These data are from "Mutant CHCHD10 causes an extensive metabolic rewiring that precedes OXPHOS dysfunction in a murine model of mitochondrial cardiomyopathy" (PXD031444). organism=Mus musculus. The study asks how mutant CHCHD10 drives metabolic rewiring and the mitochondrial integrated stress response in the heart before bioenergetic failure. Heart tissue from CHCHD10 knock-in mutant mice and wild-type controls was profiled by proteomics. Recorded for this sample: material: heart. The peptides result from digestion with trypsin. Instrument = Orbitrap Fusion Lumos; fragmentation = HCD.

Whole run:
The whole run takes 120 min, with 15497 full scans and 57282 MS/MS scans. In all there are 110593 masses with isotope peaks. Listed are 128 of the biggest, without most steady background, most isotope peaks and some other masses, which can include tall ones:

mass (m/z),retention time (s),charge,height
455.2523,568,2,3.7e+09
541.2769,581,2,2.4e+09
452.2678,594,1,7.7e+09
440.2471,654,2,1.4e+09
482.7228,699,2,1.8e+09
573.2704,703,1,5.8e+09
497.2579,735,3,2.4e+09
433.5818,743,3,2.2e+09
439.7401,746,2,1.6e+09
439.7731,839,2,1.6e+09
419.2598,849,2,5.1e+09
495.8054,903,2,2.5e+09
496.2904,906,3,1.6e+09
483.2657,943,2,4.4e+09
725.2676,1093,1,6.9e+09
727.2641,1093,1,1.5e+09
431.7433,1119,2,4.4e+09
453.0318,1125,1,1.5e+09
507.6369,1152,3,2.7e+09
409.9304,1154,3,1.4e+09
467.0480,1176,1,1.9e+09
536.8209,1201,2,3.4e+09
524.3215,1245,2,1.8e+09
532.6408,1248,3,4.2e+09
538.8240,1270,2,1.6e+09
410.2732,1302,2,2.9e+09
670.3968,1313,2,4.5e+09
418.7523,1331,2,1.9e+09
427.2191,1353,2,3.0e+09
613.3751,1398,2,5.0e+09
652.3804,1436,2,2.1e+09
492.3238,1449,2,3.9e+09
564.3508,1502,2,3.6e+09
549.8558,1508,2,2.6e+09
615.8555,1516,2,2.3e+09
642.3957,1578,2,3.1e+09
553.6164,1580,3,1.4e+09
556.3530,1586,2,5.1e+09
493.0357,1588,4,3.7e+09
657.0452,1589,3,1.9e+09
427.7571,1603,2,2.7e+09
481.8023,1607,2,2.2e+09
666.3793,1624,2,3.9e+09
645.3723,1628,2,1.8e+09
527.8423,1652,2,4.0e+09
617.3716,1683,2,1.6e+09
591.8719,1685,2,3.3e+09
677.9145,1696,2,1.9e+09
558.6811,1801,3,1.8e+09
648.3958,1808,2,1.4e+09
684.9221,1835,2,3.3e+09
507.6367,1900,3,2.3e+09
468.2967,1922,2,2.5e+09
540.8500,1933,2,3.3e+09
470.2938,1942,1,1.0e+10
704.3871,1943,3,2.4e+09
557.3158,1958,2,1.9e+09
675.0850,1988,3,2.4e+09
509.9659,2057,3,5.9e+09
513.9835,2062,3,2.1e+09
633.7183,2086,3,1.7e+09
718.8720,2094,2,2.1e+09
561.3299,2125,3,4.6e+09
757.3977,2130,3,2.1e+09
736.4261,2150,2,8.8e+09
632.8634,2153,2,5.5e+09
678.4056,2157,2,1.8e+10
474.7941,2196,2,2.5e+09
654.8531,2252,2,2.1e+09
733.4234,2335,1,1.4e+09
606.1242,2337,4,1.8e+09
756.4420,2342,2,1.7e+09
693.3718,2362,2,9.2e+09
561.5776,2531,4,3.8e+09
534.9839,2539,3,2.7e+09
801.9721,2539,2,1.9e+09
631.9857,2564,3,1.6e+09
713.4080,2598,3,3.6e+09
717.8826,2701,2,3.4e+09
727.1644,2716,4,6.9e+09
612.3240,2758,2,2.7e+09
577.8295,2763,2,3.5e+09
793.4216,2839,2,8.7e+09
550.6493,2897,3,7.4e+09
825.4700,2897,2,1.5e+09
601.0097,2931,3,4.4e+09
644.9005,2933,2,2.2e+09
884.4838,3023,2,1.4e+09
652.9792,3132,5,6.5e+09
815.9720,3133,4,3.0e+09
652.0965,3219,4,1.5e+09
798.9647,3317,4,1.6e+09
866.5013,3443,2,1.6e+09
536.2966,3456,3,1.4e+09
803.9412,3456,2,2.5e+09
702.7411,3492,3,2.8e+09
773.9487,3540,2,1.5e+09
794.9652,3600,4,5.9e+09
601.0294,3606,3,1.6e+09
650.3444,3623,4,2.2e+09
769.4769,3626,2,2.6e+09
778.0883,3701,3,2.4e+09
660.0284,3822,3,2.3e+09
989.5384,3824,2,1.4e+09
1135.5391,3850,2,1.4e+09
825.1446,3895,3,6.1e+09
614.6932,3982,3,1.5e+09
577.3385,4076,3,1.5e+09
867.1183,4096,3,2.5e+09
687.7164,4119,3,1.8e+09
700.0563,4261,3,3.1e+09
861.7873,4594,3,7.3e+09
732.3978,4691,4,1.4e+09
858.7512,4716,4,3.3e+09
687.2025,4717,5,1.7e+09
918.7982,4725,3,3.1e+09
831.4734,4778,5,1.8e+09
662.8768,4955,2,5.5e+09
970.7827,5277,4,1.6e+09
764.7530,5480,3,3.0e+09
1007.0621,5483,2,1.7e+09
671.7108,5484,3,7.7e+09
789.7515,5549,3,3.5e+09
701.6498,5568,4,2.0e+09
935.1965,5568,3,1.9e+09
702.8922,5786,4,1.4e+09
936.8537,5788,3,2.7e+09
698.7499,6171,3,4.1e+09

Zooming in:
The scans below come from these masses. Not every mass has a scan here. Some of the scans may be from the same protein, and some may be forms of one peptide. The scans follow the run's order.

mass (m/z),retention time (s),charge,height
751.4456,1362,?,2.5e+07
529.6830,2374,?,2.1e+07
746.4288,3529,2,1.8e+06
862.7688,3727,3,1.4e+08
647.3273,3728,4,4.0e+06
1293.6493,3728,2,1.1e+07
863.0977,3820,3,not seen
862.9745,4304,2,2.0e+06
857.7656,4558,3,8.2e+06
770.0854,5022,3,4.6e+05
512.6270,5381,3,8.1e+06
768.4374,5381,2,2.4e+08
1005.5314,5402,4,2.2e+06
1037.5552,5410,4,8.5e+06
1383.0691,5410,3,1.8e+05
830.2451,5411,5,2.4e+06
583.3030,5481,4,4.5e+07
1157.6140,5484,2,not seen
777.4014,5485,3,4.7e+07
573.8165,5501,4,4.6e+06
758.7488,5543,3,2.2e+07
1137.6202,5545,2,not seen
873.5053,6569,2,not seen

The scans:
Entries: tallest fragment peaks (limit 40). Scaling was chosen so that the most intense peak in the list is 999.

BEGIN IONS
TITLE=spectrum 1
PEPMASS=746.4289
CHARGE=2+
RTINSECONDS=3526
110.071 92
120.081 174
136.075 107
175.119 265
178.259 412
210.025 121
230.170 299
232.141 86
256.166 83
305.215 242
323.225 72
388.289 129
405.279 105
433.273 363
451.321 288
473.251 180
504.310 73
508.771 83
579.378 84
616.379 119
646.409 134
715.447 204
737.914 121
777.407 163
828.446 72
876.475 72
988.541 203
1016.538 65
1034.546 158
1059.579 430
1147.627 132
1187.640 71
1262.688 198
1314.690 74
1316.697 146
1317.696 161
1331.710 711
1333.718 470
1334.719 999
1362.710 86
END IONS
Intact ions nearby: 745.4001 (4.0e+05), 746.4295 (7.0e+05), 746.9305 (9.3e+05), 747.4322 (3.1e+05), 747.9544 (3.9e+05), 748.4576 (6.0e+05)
Best hit: (+304.21)-QAGSEVSALLGR
P(correct): 0.99
Marked peaks:
| m/z | ion |
|---|---|
| 175.119 | y1 |
| 232.141 | y2 |
| 305.215 | tag ion |
| 405.279 | a1 |
| 433.273 | b1 |
| 504.310 | b2 |
| 616.379 | y6 |
| 715.447 | y7 |
| 737.914 | precursor-17(2+) |
| 777.407 | b5 |
| 876.475 | b6 |
| 988.541 | y10 |
| 1016.538 | b8-18 |
| 1034.546 | b8 |
| 1059.579 | y11 |
| 1147.627 | b9 |

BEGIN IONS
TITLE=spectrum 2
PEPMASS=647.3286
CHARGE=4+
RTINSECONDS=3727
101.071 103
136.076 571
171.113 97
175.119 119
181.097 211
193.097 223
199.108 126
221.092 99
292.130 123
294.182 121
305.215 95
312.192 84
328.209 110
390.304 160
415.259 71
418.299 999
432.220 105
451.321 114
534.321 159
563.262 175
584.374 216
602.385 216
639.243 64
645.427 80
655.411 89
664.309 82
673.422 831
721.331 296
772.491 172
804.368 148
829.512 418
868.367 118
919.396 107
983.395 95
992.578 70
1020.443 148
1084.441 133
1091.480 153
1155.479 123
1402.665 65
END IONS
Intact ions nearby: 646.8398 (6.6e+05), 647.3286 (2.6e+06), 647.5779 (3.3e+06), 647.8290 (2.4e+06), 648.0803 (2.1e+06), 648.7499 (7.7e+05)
Best hit: (+304.21)-IPSAVGYQPTLATDM(+15.99)GTMQER
P(correct): 0.99
Marked peaks:
| m/z | ion |
|---|---|
| 101.071 | immonium Q |
| 136.076 | immonium Y |
| 171.113 | internal AV |
| 175.119 | y1 |
| 181.097 | internal PT-18 |
| 193.097 | internal GY-28 |
| 199.108 | internal PT |
| 221.092 | internal GY |
| 292.130 | internal YQ |
| 294.182 | internal PTL-18 |
| 305.215 | tag ion |
| 312.192 | internal PTL |
| 390.304 | a1 |
| 418.299 | b1 |
| 432.220 | y3 |
| 563.262 | y4 |
| 584.374 | b3-18 |
| 602.385 | b3 |
| 645.427 | a4 |
| 655.411 | b4-18 |
| 664.309 | y5 |
| 673.422 | b4 |
| 721.331 | y6 |
| 772.491 | b5 |
| 804.368 | y7-64 |
| 829.512 | b6 |
| 868.367 | y7 |
| 919.396 | y8-64 |
| 983.395 | y8 |
| 992.578 | b7 |
| 1020.443 | y9-64 |
| 1084.441 | y9 |
| 1091.480 | y10-64 |
| 1155.479 | y10 |
| 1402.665 | y13-64 |

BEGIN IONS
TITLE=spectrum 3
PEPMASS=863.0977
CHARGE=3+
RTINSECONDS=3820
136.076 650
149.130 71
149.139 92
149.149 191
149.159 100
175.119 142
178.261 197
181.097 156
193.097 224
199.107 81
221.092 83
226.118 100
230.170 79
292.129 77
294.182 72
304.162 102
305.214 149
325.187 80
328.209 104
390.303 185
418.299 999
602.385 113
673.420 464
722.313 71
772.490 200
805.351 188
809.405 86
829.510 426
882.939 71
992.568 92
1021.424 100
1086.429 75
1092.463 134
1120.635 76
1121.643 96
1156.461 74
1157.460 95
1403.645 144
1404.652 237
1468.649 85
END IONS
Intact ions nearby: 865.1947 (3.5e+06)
Against scan 2, the neutral mass is about 0.99 Da heavier. Shared peaks include that scan's b1, b3, b4, b5, b6, b7 and y1. Moved by the same mass: scan 2's y6 to 722.313, y10 to 1156.461.
Best hit: (+304.21)-IPSAVGYQPTLATDM(+15.99)GTMQ(+0.98)ER
P(correct): 0.90
Marked peaks:
| m/z | ion |
|---|---|
| 136.076 | immonium Y |
| 175.119 | y1 |
| 181.097 | internal PT-18 |
| 193.097 | internal GY-28 |
| 199.107 | internal PT |
| 221.092 | internal GY |
| 226.118 | internal QP |
| 292.129 | internal YQ |
| 304.162 | y2 |
| 305.214 | tag ion |
| 390.303 | a1 |
| 418.299 | b1 |
| 602.385 | b3 |
| 673.420 | b4 |
| 722.313 | y6 |
| 772.490 | b5 |
| 805.351 | y7-64 |
| 829.510 | b6 |
| 992.568 | b7 |
| 1021.424 | y9-64 |
| 1092.463 | y10-64 |
| 1120.635 | b8 |
| 1121.643 | b8 13C |
| 1156.461 | y10 |
| 1157.460 | y10 13C |
| 1403.645 | y13-64 |
| 1404.652 | y13-64 13C |

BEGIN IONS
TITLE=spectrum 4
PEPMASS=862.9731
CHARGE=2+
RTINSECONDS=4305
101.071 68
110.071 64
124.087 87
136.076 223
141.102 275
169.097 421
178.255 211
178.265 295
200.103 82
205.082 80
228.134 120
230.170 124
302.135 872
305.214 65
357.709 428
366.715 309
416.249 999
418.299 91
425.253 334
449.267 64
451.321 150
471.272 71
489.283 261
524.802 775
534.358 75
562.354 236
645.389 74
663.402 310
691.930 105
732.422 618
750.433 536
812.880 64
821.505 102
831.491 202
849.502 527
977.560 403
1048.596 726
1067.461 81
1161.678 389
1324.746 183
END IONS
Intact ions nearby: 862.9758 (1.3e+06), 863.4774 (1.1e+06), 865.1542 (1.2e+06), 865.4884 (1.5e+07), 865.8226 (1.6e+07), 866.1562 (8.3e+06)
Best hit: (+304.21)-GSITSVQAIYVPAD
P(correct): 0.99
Marked peaks:
| m/z | ion |
|---|---|
| 101.071 | immonium Q |
| 136.076 | immonium Y |
| 141.102 | internal PA-28 |
| 169.097 | internal PA |
| 200.103 | internal QA |
| 205.082 | y2 |
| 228.134 | internal VQ |
| 302.135 | y3 |
| 305.214 | tag ion |
| 449.267 | b2 |
| 534.358 | a3 |
| 562.354 | b3 |
| 645.389 | b4-18 |
| 663.402 | b4 |
| 732.422 | b5-18 |
| 750.433 | b5 |
| 821.505 | a6 |
| 831.491 | b6-18 |
| 849.502 | b6 |
| 977.560 | b7 |
| 1048.596 | b8 |
| 1161.678 | b9 |
| 1324.746 | b10 |

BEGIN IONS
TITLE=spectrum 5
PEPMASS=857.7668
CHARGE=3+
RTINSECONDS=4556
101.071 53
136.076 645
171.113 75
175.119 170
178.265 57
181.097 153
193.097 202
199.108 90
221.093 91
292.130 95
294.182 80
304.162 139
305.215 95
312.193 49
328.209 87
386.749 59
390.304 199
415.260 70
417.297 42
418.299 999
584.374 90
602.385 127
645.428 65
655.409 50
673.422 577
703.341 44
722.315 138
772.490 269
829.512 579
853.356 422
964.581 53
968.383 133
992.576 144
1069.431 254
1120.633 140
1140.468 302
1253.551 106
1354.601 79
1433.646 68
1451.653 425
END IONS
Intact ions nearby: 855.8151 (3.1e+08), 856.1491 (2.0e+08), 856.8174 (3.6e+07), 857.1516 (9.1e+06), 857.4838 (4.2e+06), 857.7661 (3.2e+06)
Relative to scan 3, the neutral mass is about 15.99 Da lighter. Shared peaks include scan 3's b4, b5, b6, b7, b8, y1, y2 and y6. Moved by the same mass: that scan's y10 to 1140.468.
Best hit: (+304.21)-IPSAVGYQPTLATDMGTMQ(+0.98)ER
P(correct): 0.95
Marked peaks:
| m/z | ion |
|---|---|
| 101.071 | immonium Q |
| 136.076 | immonium Y |
| 171.113 | internal AV |
| 175.119 | y1 |
| 181.097 | internal PT-18 |
| 193.097 | internal GY-28 |
| 199.108 | internal PT |
| 221.093 | internal GY |
| 292.130 | internal YQ |
| 294.182 | internal PTL-18 |
| 304.162 | y2 |
| 305.215 | tag ion |
| 312.193 | internal PTL |
| 390.304 | a1 |
| 418.299 | b1 |
| 584.374 | b3-18 |
| 602.385 | b3 |
| 645.428 | a4 |
| 655.409 | b4-18 |
| 673.422 | b4 |
| 722.315 | y6 |
| 772.490 | b5 |
| 829.512 | b6 |
| 853.356 | y7 |
| 964.581 | a7 |
| 968.383 | y8 |
| 992.576 | b7 |
| 1069.431 | y9 |
| 1120.633 | b8 |
| 1140.468 | y10 |
| 1253.551 | y11 |
| 1354.601 | y12 |
| 1433.646 | y13-18 |
| 1451.653 | y13 |

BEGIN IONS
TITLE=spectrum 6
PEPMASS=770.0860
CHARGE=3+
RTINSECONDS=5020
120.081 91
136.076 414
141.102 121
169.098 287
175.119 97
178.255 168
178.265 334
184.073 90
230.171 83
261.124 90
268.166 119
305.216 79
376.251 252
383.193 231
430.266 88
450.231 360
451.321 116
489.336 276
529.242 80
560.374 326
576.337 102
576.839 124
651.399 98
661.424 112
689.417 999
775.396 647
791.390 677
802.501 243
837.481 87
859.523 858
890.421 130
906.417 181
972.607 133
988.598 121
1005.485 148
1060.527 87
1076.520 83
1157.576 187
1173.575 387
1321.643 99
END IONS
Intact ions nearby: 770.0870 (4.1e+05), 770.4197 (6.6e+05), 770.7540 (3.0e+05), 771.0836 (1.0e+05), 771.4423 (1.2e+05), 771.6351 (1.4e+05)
Best hit: (+304.21)-AIAELGIYPAVDP(+15.99)LDSTSR
P(correct): 0.65
Marked peaks:
| m/z | ion |
|---|---|
| 136.076 | immonium Y |
| 141.102 | internal PA-28 |
| 169.098 | internal PA |
| 175.119 | y1 |
| 261.124 | internal YP |
| 268.166 | internal PAV |
| 305.216 | tag ion |
| 376.251 | b1 |
| 383.193 | internal PAVD |
| 450.231 | y4 |
| 489.336 | b2 |
| 560.374 | b3 |
| 661.424 | a4 |
| 689.417 | b4 |
| 791.390 | y7 |
| 802.501 | b5 |
| 859.523 | b6 |
| 906.417 | y8 |
| 972.607 | b7 |
| 1005.485 | y9 |
| 1076.520 | y10 |
| 1173.575 | y11 |

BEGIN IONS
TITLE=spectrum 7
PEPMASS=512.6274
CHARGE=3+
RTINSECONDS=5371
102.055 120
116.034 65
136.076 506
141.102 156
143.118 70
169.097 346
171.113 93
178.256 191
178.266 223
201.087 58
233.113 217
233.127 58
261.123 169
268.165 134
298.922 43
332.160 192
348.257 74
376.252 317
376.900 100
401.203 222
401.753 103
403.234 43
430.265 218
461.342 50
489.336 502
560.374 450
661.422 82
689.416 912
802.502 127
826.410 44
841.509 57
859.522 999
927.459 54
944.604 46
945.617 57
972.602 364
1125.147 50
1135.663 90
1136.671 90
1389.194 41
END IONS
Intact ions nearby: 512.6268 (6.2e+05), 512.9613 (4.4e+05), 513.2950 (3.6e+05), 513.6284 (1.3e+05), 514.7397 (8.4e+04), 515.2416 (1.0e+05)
Best hit: (+304.21)-AIAELGIYPAVD
P(correct): 0.99
Marked peaks:
| m/z | ion |
|---|---|
| 102.055 | immonium E |
| 116.034 | y1-18 |
| 136.076 | immonium Y |
| 141.102 | internal PA-28 |
| 143.118 | internal LG-28 |
| 169.097 | internal PA |
| 171.113 | internal LG |
| 201.087 | internal AE |
| 233.113 | y2 |
| 233.127 | internal YP-28 |
| 261.123 | internal YP |
| 268.165 | internal PAV |
| 332.160 | internal YPA |
| 348.257 | a1 |
| 376.252 | b1 |
| 401.203 | y4 |
| 461.342 | a2 |
| 489.336 | b2 |
| 560.374 | b3 |
| 661.422 | a4 |
| 689.416 | b4 |
| 802.502 | b5 |
| 841.509 | b6-18 |
| 859.522 | b6 |
| 944.604 | a7 |
| 972.602 | b7 |
| 1135.663 | b8 |
| 1136.671 | b8 13C |

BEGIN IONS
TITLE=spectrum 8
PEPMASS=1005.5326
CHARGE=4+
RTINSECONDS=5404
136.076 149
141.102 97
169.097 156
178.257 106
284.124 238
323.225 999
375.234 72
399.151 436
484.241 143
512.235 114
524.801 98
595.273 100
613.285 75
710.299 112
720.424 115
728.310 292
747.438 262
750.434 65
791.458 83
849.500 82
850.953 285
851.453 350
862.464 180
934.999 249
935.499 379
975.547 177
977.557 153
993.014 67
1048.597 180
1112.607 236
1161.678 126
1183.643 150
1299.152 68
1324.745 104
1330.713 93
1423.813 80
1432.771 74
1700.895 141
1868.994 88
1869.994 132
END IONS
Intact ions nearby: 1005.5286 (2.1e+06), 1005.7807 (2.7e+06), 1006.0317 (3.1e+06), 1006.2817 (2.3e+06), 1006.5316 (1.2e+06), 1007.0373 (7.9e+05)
Relative to scan 4, this peptide measures about 2294.17 Da heavier. Recurring here: that scan's b5, b6, b7, b8, b9 and b10.
Best hit: (+304.21)-GSITSVQAIYVPADDLTDPAPATTFAHLDATTVLSR
P(correct): 0.90
Marked peaks:
| m/z | ion |
|---|---|
| 136.076 | immonium Y |
| 141.102 | internal PA-28 |
| 169.097 | internal PA |
| 284.124 | internal PAD |
| 375.234 | y3 |
| 399.151 | internal PADD |
| 512.235 | internal PADDL |
| 613.285 | internal PADDLT |
| 747.438 | y7 |
| 750.434 | b5 |
| 849.500 | b6 |
| 850.953 | y16(2+) |
| 851.453 | y16(2+) 13C |
| 862.464 | y8 |
| 934.999 | y18(2+) |
| 935.499 | y18(2+) 13C |
| 975.547 | y9 |
| 977.557 | b7 |
| 1048.597 | b8 |
| 1112.607 | y10 |
| 1161.678 | b9 |
| 1183.643 | y11 |
| 1324.745 | b10 |
| 1330.713 | y12 |
| 1423.813 | b11 |
| 1700.895 | y16 |
| 1868.994 | y18 |
| 1869.994 | y18 13C |

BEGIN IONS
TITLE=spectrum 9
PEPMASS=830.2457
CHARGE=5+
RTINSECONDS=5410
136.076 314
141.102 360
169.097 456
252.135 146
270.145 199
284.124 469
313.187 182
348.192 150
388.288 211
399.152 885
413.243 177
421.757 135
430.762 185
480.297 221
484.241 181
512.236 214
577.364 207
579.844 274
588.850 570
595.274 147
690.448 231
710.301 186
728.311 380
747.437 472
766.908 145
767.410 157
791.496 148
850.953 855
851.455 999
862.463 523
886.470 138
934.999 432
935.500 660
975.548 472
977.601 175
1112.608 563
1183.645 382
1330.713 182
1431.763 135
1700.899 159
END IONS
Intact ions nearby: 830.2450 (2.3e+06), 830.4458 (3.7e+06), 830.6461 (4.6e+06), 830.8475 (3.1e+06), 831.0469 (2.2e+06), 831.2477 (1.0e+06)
Compared with scan 8, this peptide measures about 128.09 Da heavier. The peaks in common include that scan's y8, y9, y10, y11, y12, y16, y16(2+) and y18(2+). Moved by the same mass: scan 8's b6 to 977.601 (b7 here).
Best hit: K(+304.21)GSITSVQAIYVPADDLTDPAPATTFAHLDATTVLSR
P(correct): 0.85
Marked peaks:
| m/z | ion |
|---|---|
| 136.076 | immonium Y |
| 141.102 | internal PA-28 |
| 169.097 | internal PA |
| 252.135 | internal PAT-18 |
| 270.145 | internal PAT |
| 284.124 | internal PAD |
| 313.187 | internal QAI |
| 348.192 | internal AIY |
| 399.152 | internal PADD |
| 430.762 | b6-18(2+) |
| 480.297 | b7-18(2+) |
| 512.236 | internal PADDL |
| 577.364 | b3 |
| 579.844 | b9-18(2+) |
| 588.850 | b9(2+) |
| 690.448 | b4 |
| 747.437 | y7 |
| 766.908 | y14(2+) |
| 767.410 | y14(2+) 13C |
| 791.496 | b5 |
| 850.953 | y16(2+) |
| 851.455 | y16(2+) 13C |
| 862.463 | y8 |
| 886.470 | y17(2+) |
| 934.999 | y18(2+) |
| 935.500 | y18(2+) 13C |
| 975.548 | y9 |
| 977.601 | b7 |
| 1112.608 | y10 |
| 1183.645 | y11 |
| 1330.713 | y12 |
| 1431.763 | y13 |
| 1700.899 | y16 |

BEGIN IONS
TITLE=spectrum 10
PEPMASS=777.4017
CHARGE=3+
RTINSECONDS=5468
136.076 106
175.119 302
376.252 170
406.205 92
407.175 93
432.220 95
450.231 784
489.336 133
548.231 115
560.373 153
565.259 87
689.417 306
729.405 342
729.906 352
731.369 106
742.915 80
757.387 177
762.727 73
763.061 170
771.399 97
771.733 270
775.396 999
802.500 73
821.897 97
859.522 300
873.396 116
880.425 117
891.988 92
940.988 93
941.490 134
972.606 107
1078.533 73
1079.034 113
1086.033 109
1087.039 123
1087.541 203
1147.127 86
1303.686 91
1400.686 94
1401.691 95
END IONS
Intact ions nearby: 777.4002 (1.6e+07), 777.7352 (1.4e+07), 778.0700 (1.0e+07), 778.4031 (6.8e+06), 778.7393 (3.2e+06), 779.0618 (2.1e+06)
Against scan 7, the neutral mass is about 794.32 Da heavier. Recurring here: scan 7's b1, b2, b3, b4, b5, b6 and b7.
Best hit: (+304.21)-AIAELGIYPAVDPLDSTSR and a calcium ion in place of two protons (+37.947 Da), position not fixed by the fragments
P(correct): 0.90
Marked peaks:
| m/z | ion |
|---|---|
| 136.076 | immonium Y |
| 175.119 | y1 |
| 376.252 | b1 |
| 432.220 | y4-18 |
| 450.231 | y4 |
| 489.336 | b2 |
| 548.231 | y5-17 |
| 560.373 | b3 |
| 565.259 | y5 |
| 689.417 | b4 |
| 757.387 | y7-18 |
| 771.399 | precursor-18(3+) |
| 771.733 | precursor-17(3+) |
| 775.396 | y7 |
| 802.500 | b5 |
| 859.522 | b6 |
| 972.606 | b7 |

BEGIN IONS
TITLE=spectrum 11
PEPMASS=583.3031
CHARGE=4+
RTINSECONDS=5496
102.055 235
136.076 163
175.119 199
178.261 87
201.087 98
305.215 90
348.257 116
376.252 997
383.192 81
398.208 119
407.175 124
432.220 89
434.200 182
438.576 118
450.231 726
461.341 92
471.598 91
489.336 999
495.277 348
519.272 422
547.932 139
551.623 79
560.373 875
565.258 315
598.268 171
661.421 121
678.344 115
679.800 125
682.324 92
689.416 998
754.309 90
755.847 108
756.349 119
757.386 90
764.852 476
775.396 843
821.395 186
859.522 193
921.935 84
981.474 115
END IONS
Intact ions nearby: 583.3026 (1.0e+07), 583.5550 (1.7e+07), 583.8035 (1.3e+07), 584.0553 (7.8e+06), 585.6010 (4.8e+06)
Same neutral mass as scan 10, at another charge and at about the same time. Shared peaks include scan 10's b2, b3, b4, b6, y1, y4, y5 and y7.
Best hit: (+304.21)-AIAELGIYPAVDPLDSTSR, carrying a calcium ion in place of two protons (+37.947 Da) at an undetermined site
P(correct): 0.90
Marked peaks:
| m/z | ion |
|---|---|
| 102.055 | immonium E |
| 136.076 | immonium Y |
| 175.119 | y1 |
| 201.087 | internal AE |
| 305.215 | tag ion |
| 348.257 | a1 |
| 376.252 | b1 |
| 432.220 | y4-18 |
| 450.231 | y4 |
| 461.341 | a2 |
| 489.336 | b2 |
| 560.373 | b3 |
| 565.258 | y5 |
| 598.268 | y11(2+) |
| 661.421 | a4 |
| 678.344 | y6 |
| 679.800 | y12(2+) |
| 689.416 | b4 |
| 755.847 | y14-18(2+) |
| 756.349 | y14-18(2+) 13C |
| 757.386 | y7-18 |
| 764.852 | y14(2+) |
| 775.396 | y7 |
| 821.395 | y15(2+) |
| 859.522 | b6 |

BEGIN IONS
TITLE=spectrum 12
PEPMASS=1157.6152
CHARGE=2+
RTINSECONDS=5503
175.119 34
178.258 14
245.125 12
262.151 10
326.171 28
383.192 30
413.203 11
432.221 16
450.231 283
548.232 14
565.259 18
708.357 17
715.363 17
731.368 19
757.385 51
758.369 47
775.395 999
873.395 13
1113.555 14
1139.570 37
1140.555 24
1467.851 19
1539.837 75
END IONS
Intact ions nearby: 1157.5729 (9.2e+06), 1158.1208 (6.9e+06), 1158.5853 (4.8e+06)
Best hit: (+304.21)-AIAELGIYPAVDPLDSTSR with a sodium ion in place of a proton (+21.982 Da) (unlocalised)
P(correct): 0.40
Marked peaks:
| m/z | ion |
|---|---|
| 175.119 | y1 |
| 245.125 | y2-17 |
| 262.151 | y2 |
| 326.171 | internal DPL |
| 383.192 | internal PAVD |
| 413.203 | internal PLDS |
| 432.221 | y4-18 |
| 450.231 | y4 |
| 548.232 | y5-17 |
| 565.259 | y5 |
| 708.357 | y13-18(2+) |
| 757.385 | y7-18 |
| 758.369 | y7-17 |
| 775.395 | y7 |
| 873.395 | y8-17 |
| 1139.570 | y11-18 |
| 1140.555 | y11-17 |
| 1539.837 | b12 |

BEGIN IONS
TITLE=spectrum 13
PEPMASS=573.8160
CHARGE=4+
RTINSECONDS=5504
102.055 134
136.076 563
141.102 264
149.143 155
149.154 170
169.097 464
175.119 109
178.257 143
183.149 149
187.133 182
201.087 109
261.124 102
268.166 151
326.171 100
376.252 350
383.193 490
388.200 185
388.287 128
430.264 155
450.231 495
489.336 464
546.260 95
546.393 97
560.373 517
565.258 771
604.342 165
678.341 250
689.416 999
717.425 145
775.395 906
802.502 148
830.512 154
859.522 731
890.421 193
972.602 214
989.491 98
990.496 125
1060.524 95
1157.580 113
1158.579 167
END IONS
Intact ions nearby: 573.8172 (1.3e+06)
Relative to scan 10, the neutral mass is about 37.95 Da lighter. Recurring here: that scan's b4, b5, b6, b7, y1, y4, y5 and y7.
Best hit: (+304.21)-AIAELGIYPAVDPLDSTSR
P(correct): 0.99
Marked peaks:
| m/z | ion |
|---|---|
| 102.055 | immonium E |
| 136.076 | immonium Y |
| 141.102 | internal PA-28 |
| 169.097 | internal PA |
| 175.119 | y1 |
| 201.087 | internal AE |
| 261.124 | internal YP |
| 268.166 | internal PAV |
| 326.171 | internal DPL |
| 376.252 | b1 |
| 383.193 | internal PAVD |
| 388.200 | y7(2+) |
| 450.231 | y4 |
| 489.336 | b2 |
| 560.373 | b3 |
| 565.258 | y5 |
| 678.341 | y6 |
| 689.416 | b4 |
| 775.395 | y7 |
| 802.502 | b5 |
| 859.522 | b6 |
| 890.421 | y8 |
| 972.602 | b7 |
| 989.491 | y9 |
| 1060.524 | y10 |
| 1157.580 | y11 |

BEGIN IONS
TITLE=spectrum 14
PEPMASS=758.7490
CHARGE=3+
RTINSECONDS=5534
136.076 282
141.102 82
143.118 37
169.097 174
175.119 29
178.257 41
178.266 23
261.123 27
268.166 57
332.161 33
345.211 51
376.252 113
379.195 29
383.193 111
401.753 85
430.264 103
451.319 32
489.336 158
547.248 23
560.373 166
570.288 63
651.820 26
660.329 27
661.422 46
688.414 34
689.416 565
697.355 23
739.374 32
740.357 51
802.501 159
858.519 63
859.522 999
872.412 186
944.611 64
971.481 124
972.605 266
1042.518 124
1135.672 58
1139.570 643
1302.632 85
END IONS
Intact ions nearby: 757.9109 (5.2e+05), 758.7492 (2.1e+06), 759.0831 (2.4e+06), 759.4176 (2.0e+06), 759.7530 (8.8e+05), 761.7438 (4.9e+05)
Best hit: (+304.21)-AIAELGIYPAVDPLD(-18.01)STSR
P(correct): 0.30
Lower-ranked matches: (+304.21)-AIAELGIYPAVDPLDST(-18.01)SR, probability 0.25; (+304.21)-AIAELGIYPAVDPLDSTS(-18.01)R, probability 0.15; (+304.21)-AIAELGIYPAVDPLDS(-18.01)TSR, probability 0.15
The site of the modification is ambiguous.
Marked peaks under the best match:
| m/z | ion |
|---|---|
| 136.076 | immonium Y |
| 141.102 | internal PA-28 |
| 169.097 | internal PA |
| 175.119 | y1 |
| 261.123 | internal YP |
| 268.166 | internal PAV |
| 332.161 | internal YPA |
| 376.252 | b1 |
| 379.195 | y7(2+) |
| 383.193 | internal PAVD |
| 489.336 | b2 |
| 547.248 | y5 |
| 560.373 | b3 |
| 570.288 | y11(2+) |
| 651.820 | y12(2+) |
| 660.329 | y6 |
| 661.422 | a4 |
| 689.416 | b4 |
| 739.374 | y7-18 |
| 740.357 | y7-17 |
| 802.501 | b5 |
| 859.522 | b6 |
| 872.412 | y8 |
| 944.611 | a7 |
| 971.481 | y9 |
| 972.605 | b7 |
| 1042.518 | y10 |
| 1135.672 | b8 |
| 1139.570 | y11 |
| 1302.632 | y12 |

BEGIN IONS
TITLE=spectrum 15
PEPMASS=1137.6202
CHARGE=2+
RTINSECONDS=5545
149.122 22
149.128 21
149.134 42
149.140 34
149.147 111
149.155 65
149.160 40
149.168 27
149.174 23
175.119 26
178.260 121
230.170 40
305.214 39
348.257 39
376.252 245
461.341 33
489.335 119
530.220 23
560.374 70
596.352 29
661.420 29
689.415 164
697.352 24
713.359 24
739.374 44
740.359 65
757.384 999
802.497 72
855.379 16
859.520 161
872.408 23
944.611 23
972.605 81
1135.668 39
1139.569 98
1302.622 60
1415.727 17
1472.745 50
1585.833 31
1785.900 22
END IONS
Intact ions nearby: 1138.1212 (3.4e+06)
Best hit: (+304.21)-AIAELGIYPAVDPLD(-18.01)STSR
P(correct): 0.30
Lower-ranked matches: (+304.21)-AIAELGIYPAVDPLDST(-18.01)SR, probability 0.25; (+304.21)-AIAELGIYPAVDPLDSTS(-18.01)R, probability 0.15; (+304.21)-AIAELGIYPAVDPLDS(-18.01)TSR, probability 0.15
The site of the modification is ambiguous.
Marked peaks under the best match:
| m/z | ion |
|---|---|
| 175.119 | y1 |
| 305.214 | tag ion |
| 348.257 | a1 |
| 376.252 | b1 |
| 461.341 | a2 |
| 489.335 | b2 |
| 530.220 | y5-17 |
| 560.374 | b3 |
| 661.420 | a4 |
| 689.415 | b4 |
| 739.374 | y7-18 |
| 740.359 | y7-17 |
| 757.384 | y7 |
| 802.497 | b5 |
| 855.379 | y8-17 |
| 859.520 | b6 |
| 872.408 | y8 |
| 944.611 | a7 |
| 972.605 | b7 |
| 1135.668 | b8 |
| 1139.569 | y11 |
| 1302.622 | y12 |
| 1415.727 | y13 |
| 1472.745 | y14 |
| 1585.833 | y15 |
| 1785.900 | y17 |

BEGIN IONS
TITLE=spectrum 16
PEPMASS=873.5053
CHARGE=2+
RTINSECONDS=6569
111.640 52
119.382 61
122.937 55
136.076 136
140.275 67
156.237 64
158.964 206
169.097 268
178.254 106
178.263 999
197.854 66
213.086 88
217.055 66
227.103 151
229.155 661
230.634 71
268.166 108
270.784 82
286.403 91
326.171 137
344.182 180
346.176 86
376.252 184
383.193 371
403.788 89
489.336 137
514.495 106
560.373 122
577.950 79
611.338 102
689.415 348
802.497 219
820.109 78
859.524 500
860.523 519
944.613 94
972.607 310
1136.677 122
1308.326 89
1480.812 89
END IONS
Against scan 7, this peptide measures about 210.14 Da heavier. Recurring here: that scan's b1, b2, b3, b4, b5, b6 and b7. Shifted by that mass: that scan's y4 to 611.338 (y6 here).
Best hit: (+304.21)-AIAELGIYPAVDPL
P(correct): 0.99
Marked peaks:
| m/z | ion |
|---|---|
| 136.076 | immonium Y |
| 169.097 | internal PA |
| 213.086 | internal DP |
| 229.155 | y2 |
| 268.166 | internal PAV |
| 326.171 | y3-18 |
| 344.182 | y3 |
| 376.252 | b1 |
| 383.193 | internal PAVD |
| 489.336 | b2 |
| 560.373 | b3 |
| 611.338 | y6 |
| 689.415 | b4 |
| 802.497 | b5 |
| 859.524 | b6 |
| 860.523 | b6 13C |
| 944.613 | a7 |
| 972.607 | b7 |

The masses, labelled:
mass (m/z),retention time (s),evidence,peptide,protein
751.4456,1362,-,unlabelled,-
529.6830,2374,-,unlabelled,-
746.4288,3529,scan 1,(+304.21)-QAGSEVSALLGR,Atp5f1b
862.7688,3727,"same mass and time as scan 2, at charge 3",(+304.21)-IPSAVGYQPTLATDM(+15.99)GTMQER,Atp5f1b
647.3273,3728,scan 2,(+304.21)-IPSAVGYQPTLATDM(+15.99)GTMQER,Atp5f1b
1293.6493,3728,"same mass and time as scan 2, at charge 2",(+304.21)-IPSAVGYQPTLATDM(+15.99)GTMQER,Atp5f1b
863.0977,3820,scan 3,(+304.21)-IPSAVGYQPTLATDM(+15.99)GTMQ(+0.98)ER,Atp5f1b
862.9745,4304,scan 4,(+304.21)-GSITSVQAIYVPAD,Atp5f1b
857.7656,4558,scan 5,(+304.21)-IPSAVGYQPTLATDMGTMQ(+0.98)ER,Atp5f1b
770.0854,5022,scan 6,(+304.21)-AIAELGIYPAVDP(+15.99)LDSTSR (uncertain),"Atp5f1b, if the peptide is right"
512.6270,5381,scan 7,(+304.21)-AIAELGIYPAVD,Atp5f1b
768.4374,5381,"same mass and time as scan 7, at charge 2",(+304.21)-AIAELGIYPAVD,Atp5f1b
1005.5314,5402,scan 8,(+304.21)-GSITSVQAIYVPADDLTDPAPATTFAHLDATTVLSR,Atp5f1b
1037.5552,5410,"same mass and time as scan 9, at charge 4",K(+304.21)GSITSVQAIYVPADDLTDPAPATTFAHLDATTVLSR,Atp5f1b
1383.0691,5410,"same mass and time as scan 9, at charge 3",K(+304.21)GSITSVQAIYVPADDLTDPAPATTFAHLDATTVLSR,Atp5f1b
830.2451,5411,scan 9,K(+304.21)GSITSVQAIYVPADDLTDPAPATTFAHLDATTVLSR,Atp5f1b
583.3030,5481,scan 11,(+304.21)-AIAELGIYPAVDPLDSTSR with a calcium ion in place of two protons (+37.947 Da) (unlocalised),Atp5f1b
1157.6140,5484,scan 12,"(+304.21)-AIAELGIYPAVDPLDSTSR, carrying a sodium ion in place of a proton (+21.982 Da) at an undetermined site (only a guess)","Atp5f1b, if the peptide is right"
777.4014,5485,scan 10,(+304.21)-AIAELGIYPAVDPLDSTSR with a calcium ion in place of two protons (+37.947 Da); the site is not settled,Atp5f1b
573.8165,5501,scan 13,(+304.21)-AIAELGIYPAVDPLDSTSR,Atp5f1b
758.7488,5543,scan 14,(+304.21)-AIAELGIYPAVDPLD(-18.01)STSR (site uncertain),Atp5f1b
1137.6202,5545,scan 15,(+304.21)-AIAELGIYPAVDPLD(-18.01)STSR (site uncertain),Atp5f1b
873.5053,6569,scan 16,(+304.21)-AIAELGIYPAVDPL,Atp5f1b

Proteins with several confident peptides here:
- Scans 1, 2, 3, 4, 5, 7, 8, 9, 10, 11, 13, 14, 15 and 16: 8 peptides of ATP synthase F(1) complex catalytic subunit beta, mitochondrial (Atp5f1b, P56480). These scans cover residues 313-345 and 351-406 of its 529 residues. Scans 6 and 12 may belong here too.